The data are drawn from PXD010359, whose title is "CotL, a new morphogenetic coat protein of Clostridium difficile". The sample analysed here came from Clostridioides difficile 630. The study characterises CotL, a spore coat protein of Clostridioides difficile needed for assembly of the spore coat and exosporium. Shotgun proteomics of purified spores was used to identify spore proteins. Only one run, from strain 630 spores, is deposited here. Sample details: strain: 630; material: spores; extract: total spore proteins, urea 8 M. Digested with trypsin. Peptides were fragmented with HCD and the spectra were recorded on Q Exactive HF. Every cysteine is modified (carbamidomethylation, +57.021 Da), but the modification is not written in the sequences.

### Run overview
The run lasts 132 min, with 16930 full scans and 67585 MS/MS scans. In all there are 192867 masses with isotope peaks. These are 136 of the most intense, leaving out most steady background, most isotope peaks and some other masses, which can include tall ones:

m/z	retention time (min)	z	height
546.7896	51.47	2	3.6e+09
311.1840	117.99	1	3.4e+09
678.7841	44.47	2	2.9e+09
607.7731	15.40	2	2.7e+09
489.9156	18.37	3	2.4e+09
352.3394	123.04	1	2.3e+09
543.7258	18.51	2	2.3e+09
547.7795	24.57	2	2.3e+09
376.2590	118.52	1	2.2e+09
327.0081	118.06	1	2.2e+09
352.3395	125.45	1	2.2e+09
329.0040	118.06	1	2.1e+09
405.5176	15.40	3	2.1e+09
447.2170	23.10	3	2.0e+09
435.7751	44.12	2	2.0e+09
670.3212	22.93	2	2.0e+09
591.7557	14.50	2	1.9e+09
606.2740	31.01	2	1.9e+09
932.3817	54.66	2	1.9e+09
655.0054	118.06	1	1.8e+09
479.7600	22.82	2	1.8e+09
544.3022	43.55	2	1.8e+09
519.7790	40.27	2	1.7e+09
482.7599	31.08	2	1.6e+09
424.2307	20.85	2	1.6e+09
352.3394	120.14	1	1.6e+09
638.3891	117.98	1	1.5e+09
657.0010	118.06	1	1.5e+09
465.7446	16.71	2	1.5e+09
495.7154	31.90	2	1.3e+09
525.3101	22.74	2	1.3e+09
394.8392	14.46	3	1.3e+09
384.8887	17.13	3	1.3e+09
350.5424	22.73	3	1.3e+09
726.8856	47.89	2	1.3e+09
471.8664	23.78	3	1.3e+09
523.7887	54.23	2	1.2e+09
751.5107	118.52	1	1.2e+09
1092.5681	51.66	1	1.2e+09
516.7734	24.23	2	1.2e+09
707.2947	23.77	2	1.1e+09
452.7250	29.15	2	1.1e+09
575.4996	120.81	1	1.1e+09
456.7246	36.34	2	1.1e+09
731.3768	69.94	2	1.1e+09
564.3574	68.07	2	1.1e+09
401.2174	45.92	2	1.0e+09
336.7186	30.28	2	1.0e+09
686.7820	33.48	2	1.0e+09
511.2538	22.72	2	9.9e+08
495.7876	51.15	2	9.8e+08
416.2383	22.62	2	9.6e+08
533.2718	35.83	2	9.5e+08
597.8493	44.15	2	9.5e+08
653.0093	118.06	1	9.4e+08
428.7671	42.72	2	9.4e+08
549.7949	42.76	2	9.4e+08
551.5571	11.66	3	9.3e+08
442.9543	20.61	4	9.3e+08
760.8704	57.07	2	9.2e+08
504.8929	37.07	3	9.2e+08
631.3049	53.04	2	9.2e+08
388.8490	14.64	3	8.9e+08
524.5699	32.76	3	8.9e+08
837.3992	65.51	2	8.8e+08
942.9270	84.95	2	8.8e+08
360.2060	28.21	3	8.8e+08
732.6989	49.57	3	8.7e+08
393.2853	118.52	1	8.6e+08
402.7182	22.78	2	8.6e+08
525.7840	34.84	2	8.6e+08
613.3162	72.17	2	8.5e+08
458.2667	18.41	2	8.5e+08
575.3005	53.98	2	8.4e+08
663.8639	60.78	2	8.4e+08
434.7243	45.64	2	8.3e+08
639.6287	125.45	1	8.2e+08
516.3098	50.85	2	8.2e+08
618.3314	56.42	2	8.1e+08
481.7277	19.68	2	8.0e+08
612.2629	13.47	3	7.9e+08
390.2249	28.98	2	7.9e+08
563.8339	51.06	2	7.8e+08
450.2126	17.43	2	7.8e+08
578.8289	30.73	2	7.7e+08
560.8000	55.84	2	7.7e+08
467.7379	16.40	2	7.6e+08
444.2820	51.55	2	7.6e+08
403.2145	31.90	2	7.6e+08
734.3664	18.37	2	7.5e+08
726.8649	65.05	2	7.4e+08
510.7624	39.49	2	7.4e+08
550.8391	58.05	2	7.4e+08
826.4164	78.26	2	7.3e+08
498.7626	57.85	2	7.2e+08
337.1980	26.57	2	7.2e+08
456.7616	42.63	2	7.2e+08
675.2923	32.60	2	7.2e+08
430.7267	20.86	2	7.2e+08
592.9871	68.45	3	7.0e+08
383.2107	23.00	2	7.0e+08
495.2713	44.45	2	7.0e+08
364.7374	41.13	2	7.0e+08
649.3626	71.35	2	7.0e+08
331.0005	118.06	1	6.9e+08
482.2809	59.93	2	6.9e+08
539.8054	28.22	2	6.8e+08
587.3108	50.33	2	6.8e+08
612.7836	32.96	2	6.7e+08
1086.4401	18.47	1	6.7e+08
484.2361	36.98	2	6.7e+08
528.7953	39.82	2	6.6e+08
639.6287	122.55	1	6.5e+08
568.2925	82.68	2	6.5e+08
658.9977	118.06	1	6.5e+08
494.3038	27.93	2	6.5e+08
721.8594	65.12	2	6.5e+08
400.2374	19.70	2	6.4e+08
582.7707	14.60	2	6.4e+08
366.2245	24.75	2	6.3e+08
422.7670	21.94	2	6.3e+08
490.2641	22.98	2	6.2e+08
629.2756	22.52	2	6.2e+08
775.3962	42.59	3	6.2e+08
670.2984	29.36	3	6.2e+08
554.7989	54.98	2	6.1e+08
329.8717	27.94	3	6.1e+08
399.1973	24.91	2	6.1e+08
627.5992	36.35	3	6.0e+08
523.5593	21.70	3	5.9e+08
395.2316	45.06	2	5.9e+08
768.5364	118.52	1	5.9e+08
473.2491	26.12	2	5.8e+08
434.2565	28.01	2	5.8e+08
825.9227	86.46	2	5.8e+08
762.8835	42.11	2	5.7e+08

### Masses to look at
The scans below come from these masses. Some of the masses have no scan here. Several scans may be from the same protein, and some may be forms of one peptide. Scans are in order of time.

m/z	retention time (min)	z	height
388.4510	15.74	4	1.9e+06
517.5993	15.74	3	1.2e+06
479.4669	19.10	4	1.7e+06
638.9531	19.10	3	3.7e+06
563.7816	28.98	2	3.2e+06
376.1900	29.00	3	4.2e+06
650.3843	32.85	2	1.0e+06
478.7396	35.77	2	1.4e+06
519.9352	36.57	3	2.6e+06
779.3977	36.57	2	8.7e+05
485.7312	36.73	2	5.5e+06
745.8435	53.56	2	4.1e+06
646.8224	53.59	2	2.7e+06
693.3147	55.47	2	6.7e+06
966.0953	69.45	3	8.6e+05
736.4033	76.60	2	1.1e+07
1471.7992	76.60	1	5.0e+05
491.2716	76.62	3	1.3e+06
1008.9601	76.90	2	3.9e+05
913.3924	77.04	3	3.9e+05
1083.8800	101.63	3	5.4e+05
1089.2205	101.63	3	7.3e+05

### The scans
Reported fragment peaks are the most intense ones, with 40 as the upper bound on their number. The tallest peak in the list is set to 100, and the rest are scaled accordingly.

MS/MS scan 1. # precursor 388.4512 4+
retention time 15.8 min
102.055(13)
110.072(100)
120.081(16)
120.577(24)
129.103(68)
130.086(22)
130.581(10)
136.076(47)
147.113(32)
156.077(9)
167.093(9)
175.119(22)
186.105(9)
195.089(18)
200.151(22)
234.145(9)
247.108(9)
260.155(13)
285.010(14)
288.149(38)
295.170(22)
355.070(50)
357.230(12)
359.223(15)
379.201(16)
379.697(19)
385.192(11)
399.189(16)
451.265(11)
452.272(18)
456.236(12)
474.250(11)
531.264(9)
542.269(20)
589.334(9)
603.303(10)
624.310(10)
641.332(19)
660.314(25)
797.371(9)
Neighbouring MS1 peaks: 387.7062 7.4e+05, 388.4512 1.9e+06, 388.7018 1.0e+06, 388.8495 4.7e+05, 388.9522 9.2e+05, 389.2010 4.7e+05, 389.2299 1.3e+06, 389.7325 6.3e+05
Ions assigned:
m/z 147.113: y1 +K
m/z 234.145: y2 +S
m/z 186.105: y3²⁺ +H
m/z 542.269: y5 +GN
m/z 641.332: y6 +V
m/z 288.149: b2 +RM
m/z 474.250: b4 +VS
m/z 660.314: b6 +EG
m/z 797.371: b7 +H
m/z 399.189: b7²⁺
m/z 129.103: y1-H2O
m/z 130.086: y1-NH3
m/z 624.310: y6-NH3
m/z 456.236: b4-H2O
m/z 260.155: a2
m/z 359.223: a3
m/z 167.093: int(GH-CO)
m/z 195.089: int(GH)
m/z 102.055: imm(E)
m/z 110.072: imm(H)
Possible identities:
1) RMVSEGHIVGNHSK: near certain, 99%
Protein: Polysaccharide deacetylase (CD630_27190, Q183F4)

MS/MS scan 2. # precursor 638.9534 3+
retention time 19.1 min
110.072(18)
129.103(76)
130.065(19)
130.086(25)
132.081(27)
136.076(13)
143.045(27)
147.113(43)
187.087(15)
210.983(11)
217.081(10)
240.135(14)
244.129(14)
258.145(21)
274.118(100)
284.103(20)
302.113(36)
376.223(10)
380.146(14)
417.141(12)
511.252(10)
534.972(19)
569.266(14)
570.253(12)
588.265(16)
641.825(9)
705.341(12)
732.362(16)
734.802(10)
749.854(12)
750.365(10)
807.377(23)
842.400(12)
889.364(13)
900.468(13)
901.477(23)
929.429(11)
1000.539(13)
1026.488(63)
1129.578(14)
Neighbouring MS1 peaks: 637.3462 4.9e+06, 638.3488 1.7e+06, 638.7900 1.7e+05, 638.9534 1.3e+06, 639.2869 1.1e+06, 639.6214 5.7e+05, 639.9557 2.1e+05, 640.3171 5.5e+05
Ions assigned:
m/z 147.113: y1 +K
m/z 376.223: y3 +TQ
m/z 705.341: y6 +EEA
m/z 842.400: y7 +H
m/z 929.429: y8 +S
m/z 1026.488: y9 +P
m/z 641.825: y11²⁺ +KQ
m/z 749.854: y13²⁺ +TD
m/z 807.377: y14²⁺ +D
m/z 302.113: b2 +DW
m/z 417.141: b3 +D
m/z 889.364: b7
m/z 734.802: b12²⁺
m/z 129.103: y1-H2O
m/z 130.086: y1-NH3
m/z 258.145: y2-NH3
m/z 569.266: y10-NH3²⁺
m/z 284.103: b2-H2O
m/z 274.118: a2
m/z 217.081: int(DT)
m/z 244.129: int(DK)
m/z 110.072: imm(H)
Possible identities:
1) DWDTDKQPSHEEATQK: near certain, 99%
Protein: Polysaccharide deacetylase (CD630_27190, Q183F4)

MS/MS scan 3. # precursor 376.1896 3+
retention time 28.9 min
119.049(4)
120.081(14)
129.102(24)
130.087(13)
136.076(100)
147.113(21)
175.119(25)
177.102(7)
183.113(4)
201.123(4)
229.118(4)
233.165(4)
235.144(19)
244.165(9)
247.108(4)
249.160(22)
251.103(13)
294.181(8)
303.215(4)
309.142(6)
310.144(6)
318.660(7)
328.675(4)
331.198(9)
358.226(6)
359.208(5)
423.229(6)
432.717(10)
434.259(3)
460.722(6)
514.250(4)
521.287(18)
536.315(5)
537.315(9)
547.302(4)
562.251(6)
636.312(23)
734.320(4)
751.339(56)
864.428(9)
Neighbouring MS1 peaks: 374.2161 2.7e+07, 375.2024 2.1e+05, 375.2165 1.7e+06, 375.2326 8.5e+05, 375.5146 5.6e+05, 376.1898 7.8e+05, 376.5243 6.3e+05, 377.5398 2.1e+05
Ions assigned:
m/z 175.119: y1 +R
m/z 303.215: y2 +K
m/z 434.259: y3 +M
m/z 521.287: y4 +S
m/z 636.312: y5 +D
m/z 318.660: y5²⁺
m/z 751.339: y6 +D
m/z 864.428: y7 +L
m/z 432.717: y7²⁺
m/z 514.250: y8²⁺ +Y
m/z 310.144: y5-NH3²⁺
m/z 734.320: y6-NH3
m/z 235.144: a2
m/z 201.123: int(LD-CO)
m/z 229.118: int(LD)
m/z 136.076: imm(Y)
Possible identities:
1) VYLDDSMKR: near certain, 99%
Protein: Oligonucleotide binding protein possibly involved in recognition/discrimination or editing of prolyl-tRNA (CD630_10530, Q18AQ2)

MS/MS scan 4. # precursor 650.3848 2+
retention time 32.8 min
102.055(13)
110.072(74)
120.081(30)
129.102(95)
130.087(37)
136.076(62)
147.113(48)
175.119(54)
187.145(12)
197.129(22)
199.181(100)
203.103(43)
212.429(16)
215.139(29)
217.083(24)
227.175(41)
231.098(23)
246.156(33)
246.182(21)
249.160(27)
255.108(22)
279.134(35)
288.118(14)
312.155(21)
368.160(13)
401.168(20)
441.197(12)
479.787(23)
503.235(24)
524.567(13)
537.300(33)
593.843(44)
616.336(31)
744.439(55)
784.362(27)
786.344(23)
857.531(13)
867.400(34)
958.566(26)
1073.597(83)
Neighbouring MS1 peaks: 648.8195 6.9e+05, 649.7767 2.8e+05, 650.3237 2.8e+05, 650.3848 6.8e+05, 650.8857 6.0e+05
Ions assigned:
m/z 147.113: y1 +K
m/z 246.182: y2 +V
m/z 616.336: y5 +QNQ
m/z 744.439: y6 +K
m/z 857.531: y7 +L
m/z 958.566: y8 +T
m/z 479.787: y8²⁺
m/z 1073.597: y9 +D
m/z 537.300: y9²⁺
m/z 593.843: y10²⁺ +L
m/z 227.175: b2 +IL
m/z 129.102: y1-H2O
m/z 130.087: y1-NH3
m/z 199.181: a2
m/z 187.145: int(TL-CO)
m/z 197.129: int(TL-H2O)
m/z 215.139: int(TL)
m/z 217.083: int(DT)
Possible identities:
1) ILDTLKQNQVK: near certain, 99%
Protein: Polysaccharide deacetylase (CD630_27190, Q183F4)

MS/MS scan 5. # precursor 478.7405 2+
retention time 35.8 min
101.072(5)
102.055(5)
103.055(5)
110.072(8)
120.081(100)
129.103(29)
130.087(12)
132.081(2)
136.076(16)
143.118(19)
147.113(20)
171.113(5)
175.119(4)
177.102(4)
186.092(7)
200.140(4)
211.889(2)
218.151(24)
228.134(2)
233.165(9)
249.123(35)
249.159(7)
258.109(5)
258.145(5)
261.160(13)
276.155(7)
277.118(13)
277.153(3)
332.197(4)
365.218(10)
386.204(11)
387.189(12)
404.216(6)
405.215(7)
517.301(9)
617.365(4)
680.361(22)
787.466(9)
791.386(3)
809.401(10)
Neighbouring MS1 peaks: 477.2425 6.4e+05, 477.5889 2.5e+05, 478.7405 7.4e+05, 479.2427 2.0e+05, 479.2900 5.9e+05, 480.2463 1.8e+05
Ions assigned:
m/z 147.113: y1 +K
m/z 276.155: y2 +E
m/z 404.216: y3 +Q
m/z 517.301: y4 +I
m/z 680.361: y5 +Y
m/z 809.401: y6 +E
m/z 277.118: b2 +FE
m/z 129.103: y1-H2O
m/z 130.087: y1-NH3
m/z 258.145: y2-H2O
m/z 386.204: y3-H2O
m/z 387.189: y3-NH3
m/z 791.386: y6-H2O
m/z 249.123: a2
m/z 249.159: int(YI-CO)
m/z 258.109: int(QE)
m/z 277.153: int(YI)
m/z 405.215: int(YIQ)
m/z 101.072: imm(Q)
m/z 102.055: imm(E)
m/z 120.081: imm(F)
m/z 136.076: imm(Y)
Possible identities:
1) FEYIQEK: near certain, 99%
Protein: Beta-phosphoglucomutase (pgmB, Q185X7)

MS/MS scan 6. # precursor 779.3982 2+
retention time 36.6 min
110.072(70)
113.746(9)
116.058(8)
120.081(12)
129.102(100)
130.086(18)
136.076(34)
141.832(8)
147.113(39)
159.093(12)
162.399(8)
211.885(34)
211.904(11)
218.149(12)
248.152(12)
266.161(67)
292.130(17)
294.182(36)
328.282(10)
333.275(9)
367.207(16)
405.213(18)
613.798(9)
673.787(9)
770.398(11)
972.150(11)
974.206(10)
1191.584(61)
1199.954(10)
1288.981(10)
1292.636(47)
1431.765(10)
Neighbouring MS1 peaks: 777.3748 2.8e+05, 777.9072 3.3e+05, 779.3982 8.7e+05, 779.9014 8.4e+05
Ions assigned:
m/z 147.113: y1 +K
m/z 294.182: y2 +F
m/z 1191.584: y10
m/z 1292.636: y11 +T
m/z 266.161: b2 +HK
m/z 367.207: b3 +T
m/z 129.102: y1-H2O
m/z 130.086: y1-NH3
m/z 405.213: y3-H2O
m/z 248.152: b2-H2O
m/z 770.398: prec-H2O²⁺
m/z 110.072: imm(H)
m/z 120.081: imm(F)
Possible identities:
1) HKTPEVNTDIEFK: very likely, 85%
Protein: Polysaccharide deacetylase (CD630_27190, Q183F4)

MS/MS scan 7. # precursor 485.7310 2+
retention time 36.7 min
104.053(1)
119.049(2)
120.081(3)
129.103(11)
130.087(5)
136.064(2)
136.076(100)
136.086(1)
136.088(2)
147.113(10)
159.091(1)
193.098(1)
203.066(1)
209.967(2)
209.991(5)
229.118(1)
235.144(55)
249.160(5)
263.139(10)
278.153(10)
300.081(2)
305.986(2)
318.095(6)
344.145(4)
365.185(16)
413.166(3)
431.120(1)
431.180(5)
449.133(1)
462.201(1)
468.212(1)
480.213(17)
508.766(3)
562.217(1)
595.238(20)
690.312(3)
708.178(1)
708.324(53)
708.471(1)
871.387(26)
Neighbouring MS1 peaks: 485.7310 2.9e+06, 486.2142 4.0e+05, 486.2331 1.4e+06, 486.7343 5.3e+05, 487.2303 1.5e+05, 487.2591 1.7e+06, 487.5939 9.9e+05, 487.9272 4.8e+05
Compared with scan 3, the neutral mass is about 156.10 Da lighter. Shifted by that mass: that scan's y2 to 147.113 (y1 here), y3 to 278.153 (y2 here), y4 to 365.185 (y3 here), y5 to 480.213 (y4 here), y6 to 595.238 (y5 here).
Ions assigned:
m/z 147.113: y1 +K
m/z 278.153: y2 +M
m/z 365.185: y3 +S
m/z 480.213: y4 +D
m/z 595.238: y5 +D
m/z 708.324: y6 +L
m/z 871.387: y7 +Y
m/z 263.139: b2 +VY
m/z 129.103: y1-H2O
m/z 130.087: y1-NH3
m/z 462.201: y4-H2O
m/z 690.312: y6-H2O
m/z 235.144: a2
m/z 203.066: int(DS)
m/z 229.118: int(LD)
m/z 300.081: int(DDS-H2O)
m/z 318.095: int(DDS)
m/z 344.145: int(LDD)
m/z 431.180: int(LDDS)
m/z 449.133: int(DDSM)
m/z 104.053: imm(M)
m/z 136.076: imm(Y)
Possible identities:
1) VYLDDSMK: near certain, 99%
Protein: Oligonucleotide binding protein possibly involved in recognition/discrimination or editing of prolyl-tRNA (CD630_10530, Q18AQ2)

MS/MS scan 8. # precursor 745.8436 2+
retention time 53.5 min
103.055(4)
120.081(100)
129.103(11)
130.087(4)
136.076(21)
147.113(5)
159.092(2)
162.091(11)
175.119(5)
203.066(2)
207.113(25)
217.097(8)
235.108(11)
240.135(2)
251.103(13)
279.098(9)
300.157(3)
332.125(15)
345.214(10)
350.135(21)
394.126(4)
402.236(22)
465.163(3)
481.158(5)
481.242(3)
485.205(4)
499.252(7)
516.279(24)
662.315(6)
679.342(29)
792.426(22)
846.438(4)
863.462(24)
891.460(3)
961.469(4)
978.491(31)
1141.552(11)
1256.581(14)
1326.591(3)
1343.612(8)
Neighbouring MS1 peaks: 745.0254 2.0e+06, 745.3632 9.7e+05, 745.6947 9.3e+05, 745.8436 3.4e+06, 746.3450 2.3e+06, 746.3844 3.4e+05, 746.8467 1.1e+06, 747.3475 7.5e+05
Ions assigned:
m/z 147.113: y1 +K
m/z 345.214: y3 +PT
m/z 402.236: y4 +G
m/z 516.279: y5 +N
m/z 679.342: y6 +Y
m/z 792.426: y7 +L
m/z 863.462: y8 +A
m/z 978.491: y9 +D
m/z 1141.552: y10 +Y
m/z 1256.581: y11 +D
m/z 1343.612: y12 +S
m/z 235.108: b2 +FS
m/z 350.135: b3 +D
m/z 129.103: y1-H2O
m/z 130.087: y1-NH3
m/z 499.252: y5-NH3
m/z 662.315: y6-NH3
m/z 846.438: y8-NH3
m/z 961.469: y9-NH3
m/z 1326.591: y12-NH3
m/z 217.097: b2-H2O
m/z 332.125: b3-H2O
m/z 207.113: a2
m/z 203.066: int(SD)
m/z 251.103: int(DY-CO)
m/z 279.098: int(DY)
m/z 300.157: int(DAL)
m/z 394.126: int(DYD)
m/z 465.163: int(DYDA)
m/z 481.158: int(SDYD)
m/z 120.081: imm(F)
m/z 136.076: imm(Y)
Possible identities:
1) FSDYDALYNGPTK: likely, 65%
2) FSDYDAIYNGPTK: long shot, 30%
Protein: Polysaccharide deacetylase (CD630_27190, Q183F4)

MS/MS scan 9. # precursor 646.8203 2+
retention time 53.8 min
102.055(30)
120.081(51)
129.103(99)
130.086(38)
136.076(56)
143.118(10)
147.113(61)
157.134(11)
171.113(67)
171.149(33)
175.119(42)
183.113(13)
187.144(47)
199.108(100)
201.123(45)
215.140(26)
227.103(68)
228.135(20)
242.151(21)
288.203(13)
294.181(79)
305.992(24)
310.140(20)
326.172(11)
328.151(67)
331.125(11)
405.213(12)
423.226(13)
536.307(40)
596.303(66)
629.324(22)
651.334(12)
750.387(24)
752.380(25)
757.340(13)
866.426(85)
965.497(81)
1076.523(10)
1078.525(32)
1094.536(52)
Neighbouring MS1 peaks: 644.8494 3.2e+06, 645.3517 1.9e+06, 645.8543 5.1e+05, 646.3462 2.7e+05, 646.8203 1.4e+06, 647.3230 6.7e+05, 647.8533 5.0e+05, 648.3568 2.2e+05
Ions assigned:
m/z 147.113: y1 +K
m/z 294.181: y2 +F
m/z 423.226: y3 +E
m/z 536.307: y4 +I
m/z 651.334: y5 +D
m/z 326.172: y5²⁺
m/z 752.380: y6 +T
m/z 866.426: y7 +N
m/z 965.497: y8 +V
m/z 1094.536: y9 +E
m/z 596.303: y10²⁺ +P
m/z 199.108: b2 +TP
m/z 328.151: b3 +E
m/z 757.340: b7
m/z 129.103: y1-H2O
m/z 130.086: y1-NH3
m/z 405.213: y3-H2O
m/z 1076.523: y9-H2O
m/z 310.140: b3-H2O
m/z 171.113: a2
m/z 227.103: int(PE)
m/z 331.125: int(NTD)
m/z 102.055: imm(E)
m/z 120.081: imm(F)
Possible identities:
1) TPEVNTDIEFK: near certain, 99%
Protein: Polysaccharide deacetylase (CD630_27190, Q183F4)

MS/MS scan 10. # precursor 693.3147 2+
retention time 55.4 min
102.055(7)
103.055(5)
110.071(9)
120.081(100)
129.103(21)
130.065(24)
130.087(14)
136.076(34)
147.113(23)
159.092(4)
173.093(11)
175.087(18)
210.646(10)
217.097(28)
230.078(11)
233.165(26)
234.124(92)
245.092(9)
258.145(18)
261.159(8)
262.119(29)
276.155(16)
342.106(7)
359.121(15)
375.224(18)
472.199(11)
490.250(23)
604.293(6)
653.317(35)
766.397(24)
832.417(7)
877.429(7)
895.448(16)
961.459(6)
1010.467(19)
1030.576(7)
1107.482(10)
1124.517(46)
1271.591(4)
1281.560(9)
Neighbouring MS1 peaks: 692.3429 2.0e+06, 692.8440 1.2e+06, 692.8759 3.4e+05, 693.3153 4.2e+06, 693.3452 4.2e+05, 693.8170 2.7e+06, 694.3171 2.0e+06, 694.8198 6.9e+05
Ions assigned:
m/z 147.113: y1 +K
m/z 276.155: y2 +E
m/z 375.224: y3 +V
m/z 490.250: y4 +D
m/z 653.317: y5 +Y
m/z 766.397: y6 +L
m/z 895.448: y7 +E
m/z 1010.467: y8 +D
m/z 1124.517: y9 +N
m/z 1271.591: y10 +F
m/z 262.119: b2 +NF
m/z 129.103: y1-H2O
m/z 130.087: y1-NH3
m/z 258.145: y2-H2O
m/z 877.429: y7-H2O
m/z 1107.482: y9-NH3
m/z 245.092: b2-NH3
m/z 234.124: a2
m/z 230.078: int(ND)
m/z 359.121: int(NDE)
m/z 102.055: imm(E)
m/z 120.081: imm(F)
m/z 136.076: imm(Y)
Possible identities:
1) NFNDELYDVEK: near certain, 99%
Protein: Polysaccharide deacetylase (CD630_27190, Q183F4)

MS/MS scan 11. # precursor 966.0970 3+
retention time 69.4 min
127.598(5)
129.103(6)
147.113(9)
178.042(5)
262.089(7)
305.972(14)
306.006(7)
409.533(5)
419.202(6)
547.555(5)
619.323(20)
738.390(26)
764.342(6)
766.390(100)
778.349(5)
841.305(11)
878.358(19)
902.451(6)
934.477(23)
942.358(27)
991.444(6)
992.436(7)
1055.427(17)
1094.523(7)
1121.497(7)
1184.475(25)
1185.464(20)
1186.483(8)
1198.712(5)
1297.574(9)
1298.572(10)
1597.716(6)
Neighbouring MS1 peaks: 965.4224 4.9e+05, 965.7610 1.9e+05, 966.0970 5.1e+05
Ions assigned:
m/z 147.113: y1 +K
m/z 841.305: y6
m/z 942.358: y7 +T
m/z 1055.427: y8 +L
m/z 1184.475: y9 +E
m/z 1297.574: y10 +I
m/z 419.202: b3 +RFD
m/z 619.323: b5 +TV
m/z 766.390: b6 +F
m/z 934.477: b8 +PA
m/z 1094.523: b9 +C
m/z 1597.716: b15
m/z 129.103: y1-H2O
m/z 878.358: y7-CH4SO
m/z 991.444: y8-CH4SO
m/z 1298.572: y10+i
Possible identities:
1) RFDTVFPACGSSNSAIELTCEEM[Oxidation]EK as its M+2 isotope: very likely, 90%
Protein: Oligonucleotide binding protein possibly involved in recognition/discrimination or editing of prolyl-tRNA (CD630_10530, Q18AQ2)

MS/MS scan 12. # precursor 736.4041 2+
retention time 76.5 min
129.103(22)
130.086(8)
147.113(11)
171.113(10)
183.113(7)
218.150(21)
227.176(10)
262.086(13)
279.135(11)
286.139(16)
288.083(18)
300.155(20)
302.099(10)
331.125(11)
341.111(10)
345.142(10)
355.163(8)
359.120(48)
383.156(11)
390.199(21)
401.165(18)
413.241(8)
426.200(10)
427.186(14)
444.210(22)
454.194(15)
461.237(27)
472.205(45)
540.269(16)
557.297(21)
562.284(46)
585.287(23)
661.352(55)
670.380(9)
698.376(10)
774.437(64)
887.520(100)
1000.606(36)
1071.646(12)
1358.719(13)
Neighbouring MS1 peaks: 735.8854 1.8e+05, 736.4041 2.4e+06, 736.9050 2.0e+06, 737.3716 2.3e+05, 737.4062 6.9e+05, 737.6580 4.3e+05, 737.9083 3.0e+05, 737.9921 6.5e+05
Ions assigned:
m/z 147.113: y1 +K
m/z 218.150: y2 +A
m/z 390.199: y4 +GD
m/z 461.237: y5 +A
m/z 562.284: y6 +T
m/z 661.352: y7 +V
m/z 774.437: y8 +I
m/z 887.520: y9 +L
m/z 1000.606: y10 +I
m/z 1071.646: y11 +A
m/z 1358.719: y14 +GDD
m/z 171.113: b2 +IG
m/z 286.139: b3 +D
m/z 401.165: b4 +D
m/z 472.205: b5 +A
m/z 585.287: b6 +I
m/z 698.376: b7 +L
m/z 129.103: y1-H2O
m/z 130.086: y1-NH3
m/z 444.210: y5-NH3
m/z 383.156: b4-H2O
m/z 454.194: b5-H2O
m/z 557.297: a6
m/z 670.380: a7
m/z 227.176: int(IL)
m/z 288.083: int(GDD)
m/z 300.155: int(DAI)
m/z 302.099: int(DDA)
m/z 345.142: int(TAGD)
m/z 359.120: int(GDDA)
m/z 413.241: int(DAIL)
Possible identities:
1) IGDDAILIVTAGDAK: near certain, 99%
Protein: Oligonucleotide binding protein possibly involved in recognition/discrimination or editing of prolyl-tRNA (CD630_10530, Q18AQ2)

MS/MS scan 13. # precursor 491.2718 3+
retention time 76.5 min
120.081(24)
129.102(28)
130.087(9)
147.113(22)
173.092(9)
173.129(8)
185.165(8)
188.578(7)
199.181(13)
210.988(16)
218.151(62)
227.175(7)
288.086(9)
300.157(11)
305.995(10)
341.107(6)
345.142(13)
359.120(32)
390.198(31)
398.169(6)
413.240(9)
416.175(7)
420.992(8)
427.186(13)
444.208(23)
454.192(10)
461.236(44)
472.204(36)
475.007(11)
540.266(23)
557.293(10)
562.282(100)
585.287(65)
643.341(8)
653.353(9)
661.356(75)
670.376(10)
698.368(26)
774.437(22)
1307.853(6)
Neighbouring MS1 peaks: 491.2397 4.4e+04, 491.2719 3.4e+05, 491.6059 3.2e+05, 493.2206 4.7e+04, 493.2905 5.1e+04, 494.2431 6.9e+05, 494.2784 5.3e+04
The same neutral mass as scan 12, in a different charge state and at about the same time. Recurring here: that scan's b7, y1, y2, y4, y5, y6, y7 and y8.
Ions assigned:
m/z 147.113: y1 +K
m/z 218.151: y2 +A
m/z 390.198: y4 +GD
m/z 461.236: y5 +A
m/z 562.282: y6 +T
m/z 661.356: y7 +V
m/z 774.437: y8 +I
m/z 472.204: b5
m/z 585.287: b6 +I
m/z 698.368: b7 +L
m/z 129.102: y1-H2O
m/z 130.087: y1-NH3
m/z 444.208: y5-NH3
m/z 643.341: y7-H2O
m/z 454.192: b5-H2O
m/z 557.293: a6
m/z 670.376: a7
m/z 173.092: int(TA)
m/z 199.181: int(IL-CO)
m/z 227.175: int(IL)
m/z 300.157: int(DAI)
m/z 345.142: int(TAGD)
m/z 359.120: int(GDDA)
m/z 413.240: int(DAIL)
Possible identities:
1) IGDDAILIVTAGDAK: near certain, 99%
Protein: Oligonucleotide binding protein possibly involved in recognition/discrimination or editing of prolyl-tRNA (CD630_10530, Q18AQ2)

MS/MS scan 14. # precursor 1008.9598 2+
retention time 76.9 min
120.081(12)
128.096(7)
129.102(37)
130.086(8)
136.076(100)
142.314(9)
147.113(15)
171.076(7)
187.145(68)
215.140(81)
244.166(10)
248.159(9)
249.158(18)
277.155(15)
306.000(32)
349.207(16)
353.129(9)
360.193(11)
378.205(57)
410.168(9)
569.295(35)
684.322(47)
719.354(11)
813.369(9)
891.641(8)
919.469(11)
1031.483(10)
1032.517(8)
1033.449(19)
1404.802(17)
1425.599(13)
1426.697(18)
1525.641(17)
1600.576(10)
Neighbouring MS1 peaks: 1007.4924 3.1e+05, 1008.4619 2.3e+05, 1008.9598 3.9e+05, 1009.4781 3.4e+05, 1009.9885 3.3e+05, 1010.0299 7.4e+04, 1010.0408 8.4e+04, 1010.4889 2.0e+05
Ions assigned:
m/z 147.113: y1 +K
m/z 248.159: y2 +T
m/z 349.207: y3 +T
m/z 569.295: y5 +GY
m/z 684.322: y6 +N[Deamidated]
m/z 813.369: y7 +E
m/z 1033.449: y9 +GY
m/z 1525.641: y13
m/z 215.140: b2 +TL
m/z 378.205: b3 +Y
m/z 129.102: y1-H2O
m/z 130.086: y1-NH3
m/z 360.193: b3-H2O
m/z 187.145: a2
m/z 249.158: int(LY-CO)
m/z 277.155: int(LY)
m/z 120.081: imm(F)
m/z 136.076: imm(Y)
Possible identities:
1) TLYLTFDEGYEN[Deamidated]GYTTK as its M+1 isotope: likely, 65%
Protein: Polysaccharide deacetylase (CD630_27190, Q183F4), if the peptide is right

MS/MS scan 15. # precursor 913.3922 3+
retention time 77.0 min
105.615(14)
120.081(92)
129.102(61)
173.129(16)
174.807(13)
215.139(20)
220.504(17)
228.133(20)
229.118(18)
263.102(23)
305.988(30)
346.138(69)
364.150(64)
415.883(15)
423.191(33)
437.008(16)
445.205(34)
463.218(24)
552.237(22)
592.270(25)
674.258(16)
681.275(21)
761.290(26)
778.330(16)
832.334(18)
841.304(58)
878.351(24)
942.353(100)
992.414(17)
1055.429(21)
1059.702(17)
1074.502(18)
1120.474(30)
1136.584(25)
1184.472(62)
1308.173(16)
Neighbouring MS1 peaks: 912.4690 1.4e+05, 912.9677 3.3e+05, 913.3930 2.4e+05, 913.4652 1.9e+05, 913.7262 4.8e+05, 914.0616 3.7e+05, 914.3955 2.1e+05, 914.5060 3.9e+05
Ions assigned:
m/z 423.191: y3 +M[Oxidation]EK
m/z 552.237: y4 +E
m/z 681.275: y5 +E
m/z 841.304: y6 +C
m/z 942.353: y7 +T
m/z 1055.429: y8 +L
m/z 1184.472: y9 +E
m/z 263.102: b2 +FD
m/z 364.150: b3 +T
m/z 463.218: b4 +V
m/z 129.102: y1-H2O
m/z 878.351: y7-CH4SO
m/z 1120.474: y9-CH4SO
m/z 346.138: b3-H2O
m/z 445.205: b4-H2O
m/z 592.270: b5-H2O
m/z 215.139: int(LT)
m/z 120.081: imm(F)
Possible identities:
1) FDTVFPACGSSNSAIELTCEEM[Oxidation]EK: very likely, 90%
Protein: Oligonucleotide binding protein possibly involved in recognition/discrimination or editing of prolyl-tRNA (CD630_10530, Q18AQ2)

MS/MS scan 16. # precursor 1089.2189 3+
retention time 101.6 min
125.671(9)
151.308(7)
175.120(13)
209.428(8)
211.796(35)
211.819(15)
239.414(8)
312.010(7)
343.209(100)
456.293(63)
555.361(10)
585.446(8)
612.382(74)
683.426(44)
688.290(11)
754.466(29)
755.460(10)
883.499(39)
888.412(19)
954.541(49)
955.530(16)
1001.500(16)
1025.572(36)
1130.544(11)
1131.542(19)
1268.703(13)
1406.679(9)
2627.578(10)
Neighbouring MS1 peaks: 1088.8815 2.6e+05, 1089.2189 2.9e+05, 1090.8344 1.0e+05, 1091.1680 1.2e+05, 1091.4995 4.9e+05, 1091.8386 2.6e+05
Ions assigned:
m/z 175.120: y1 +R
m/z 343.209: y3 +PA
m/z 456.293: y4 +I
m/z 555.361: y5 +V
m/z 612.382: y6 +G
m/z 683.426: y7 +A
m/z 754.466: y8 +A
m/z 883.499: y9 +E
m/z 954.541: y10 +A
m/z 1025.572: y11 +A
m/z 688.290: b6-NH3
m/z 888.412: b8-NH3
m/z 1001.500: b9-NH3
m/z 1130.544: b10-NH3
m/z 1131.542: b10-NH3+i
Possible identities:
1) QFGKEDSILEFEQSSATVELAAEAAGVIPAR as its M+2 isotope: likely, 65%
2) Q[Deamidated]FGKEDSILEFEQSSATVELAAEAAGVIPAR as its M+1 isotope: long shot, 25%
Protein: Oligonucleotide binding protein possibly involved in recognition/discrimination or editing of prolyl-tRNA (CD630_10530, Q18AQ2)

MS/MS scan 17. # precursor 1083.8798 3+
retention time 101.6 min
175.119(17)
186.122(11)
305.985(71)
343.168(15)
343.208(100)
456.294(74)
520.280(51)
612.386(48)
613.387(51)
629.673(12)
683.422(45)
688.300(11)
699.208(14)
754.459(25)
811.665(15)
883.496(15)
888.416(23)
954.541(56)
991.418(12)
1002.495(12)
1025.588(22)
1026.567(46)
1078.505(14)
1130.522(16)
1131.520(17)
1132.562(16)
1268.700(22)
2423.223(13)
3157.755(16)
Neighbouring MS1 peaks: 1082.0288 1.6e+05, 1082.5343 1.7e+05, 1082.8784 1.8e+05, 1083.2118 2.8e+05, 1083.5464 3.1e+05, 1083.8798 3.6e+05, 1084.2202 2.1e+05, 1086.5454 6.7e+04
Ions assigned:
m/z 175.119: y1 +R
m/z 343.208: y3 +PA
m/z 456.294: y4 +I
m/z 612.386: y6 +GV
m/z 683.422: y7 +A
m/z 754.459: y8 +A
m/z 883.496: y9 +E
m/z 954.541: y10 +A
m/z 1025.588: y11 +A
m/z 186.122: int(GK)
Possible identities:
1) QFGKDDSILEFEQSSATVELAAEAAGVIPAR: very likely, 90%
Protein: a variant or close relative of Oligonucleotide binding protein possibly involved in recognition/discrimination or editing of prolyl-tRNA (CD630_10530, Q18AQ2)

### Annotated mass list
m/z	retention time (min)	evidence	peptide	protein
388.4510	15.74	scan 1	RMVSEGHIVGNHSK	Polysaccharide deacetylase (Q183F4)
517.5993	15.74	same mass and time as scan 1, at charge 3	RMVSEGHIVGNHSK	Polysaccharide deacetylase (Q183F4)
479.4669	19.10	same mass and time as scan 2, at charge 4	DWDTDKQPSHEEATQK	Polysaccharide deacetylase (Q183F4)
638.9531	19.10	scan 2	DWDTDKQPSHEEATQK	Polysaccharide deacetylase (Q183F4)
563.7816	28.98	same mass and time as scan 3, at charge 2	VYLDDSMKR	Oligonucleotide binding protein possibly involved in recognition/discrimination or editing of prolyl-tRNA (Q18AQ2)
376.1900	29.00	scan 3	VYLDDSMKR	Oligonucleotide binding protein possibly involved in recognition/discrimination or editing of prolyl-tRNA (Q18AQ2)
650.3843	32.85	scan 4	ILDTLKQNQVK	Polysaccharide deacetylase (Q183F4)
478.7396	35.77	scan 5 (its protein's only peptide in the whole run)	FEYIQEK	pgmB (rests on one peptide)
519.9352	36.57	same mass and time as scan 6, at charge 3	HKTPEVNTDIEFK	Polysaccharide deacetylase (Q183F4)
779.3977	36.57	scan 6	HKTPEVNTDIEFK	Polysaccharide deacetylase (Q183F4)
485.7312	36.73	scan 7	VYLDDSMK	Oligonucleotide binding protein possibly involved in recognition/discrimination or editing of prolyl-tRNA (Q18AQ2)
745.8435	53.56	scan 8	FSDYDALYNGPTK (I or L uncertain)	Polysaccharide deacetylase (Q183F4)
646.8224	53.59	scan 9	TPEVNTDIEFK	Polysaccharide deacetylase (Q183F4)
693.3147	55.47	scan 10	NFNDELYDVEK	Polysaccharide deacetylase (Q183F4)
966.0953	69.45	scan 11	RFDTVFPACGSSNSAIELTCEEM[Oxidation]EK as its M+2 isotope	Oligonucleotide binding protein possibly involved in recognition/discrimination or editing of prolyl-tRNA (Q18AQ2)
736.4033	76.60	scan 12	IGDDAILIVTAGDAK	Oligonucleotide binding protein possibly involved in recognition/discrimination or editing of prolyl-tRNA (Q18AQ2)
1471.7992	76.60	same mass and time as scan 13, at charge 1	IGDDAILIVTAGDAK	Oligonucleotide binding protein possibly involved in recognition/discrimination or editing of prolyl-tRNA (Q18AQ2)
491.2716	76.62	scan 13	IGDDAILIVTAGDAK	Oligonucleotide binding protein possibly involved in recognition/discrimination or editing of prolyl-tRNA (Q18AQ2)
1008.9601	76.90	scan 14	TLYLTFDEGYEN[Deamidated]GYTTK as its M+1 isotope (uncertain)	Polysaccharide deacetylase (Q183F4), if the peptide is right
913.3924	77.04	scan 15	FDTVFPACGSSNSAIELTCEEM[Oxidation]EK	Oligonucleotide binding protein possibly involved in recognition/discrimination or editing of prolyl-tRNA (Q18AQ2)
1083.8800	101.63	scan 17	QFGKDDSILEFEQSSATVELAAEAAGVIPAR	a variant or close relative of Oligonucleotide binding protein possibly involved in recognition/discrimination or editing of prolyl-tRNA (Q18AQ2)
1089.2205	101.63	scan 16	QFGKEDSILEFEQSSATVELAAEAAGVIPAR as its M+2 isotope (uncertain)	Oligonucleotide binding protein possibly involved in recognition/discrimination or editing of prolyl-tRNA (Q18AQ2)

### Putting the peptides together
- Scans 1, 2, 4, 6, 8, 9 and 10: 7 peptides of Polysaccharide deacetylase (CD630_27190, Q183F4). These scans cover residues 96-121, 143-153, 172-185, 199-209 and 254-269 of its 312 residues. Scan 14 may belong here too.
- Scans 3, 7, 11, 12, 13, 15, 16 and 17: 7 peptides of Oligonucleotide binding protein possibly involved in recognition/discrimination or editing of prolyl-tRNA (CD630_10530, Q18AQ2) or of its close relatives.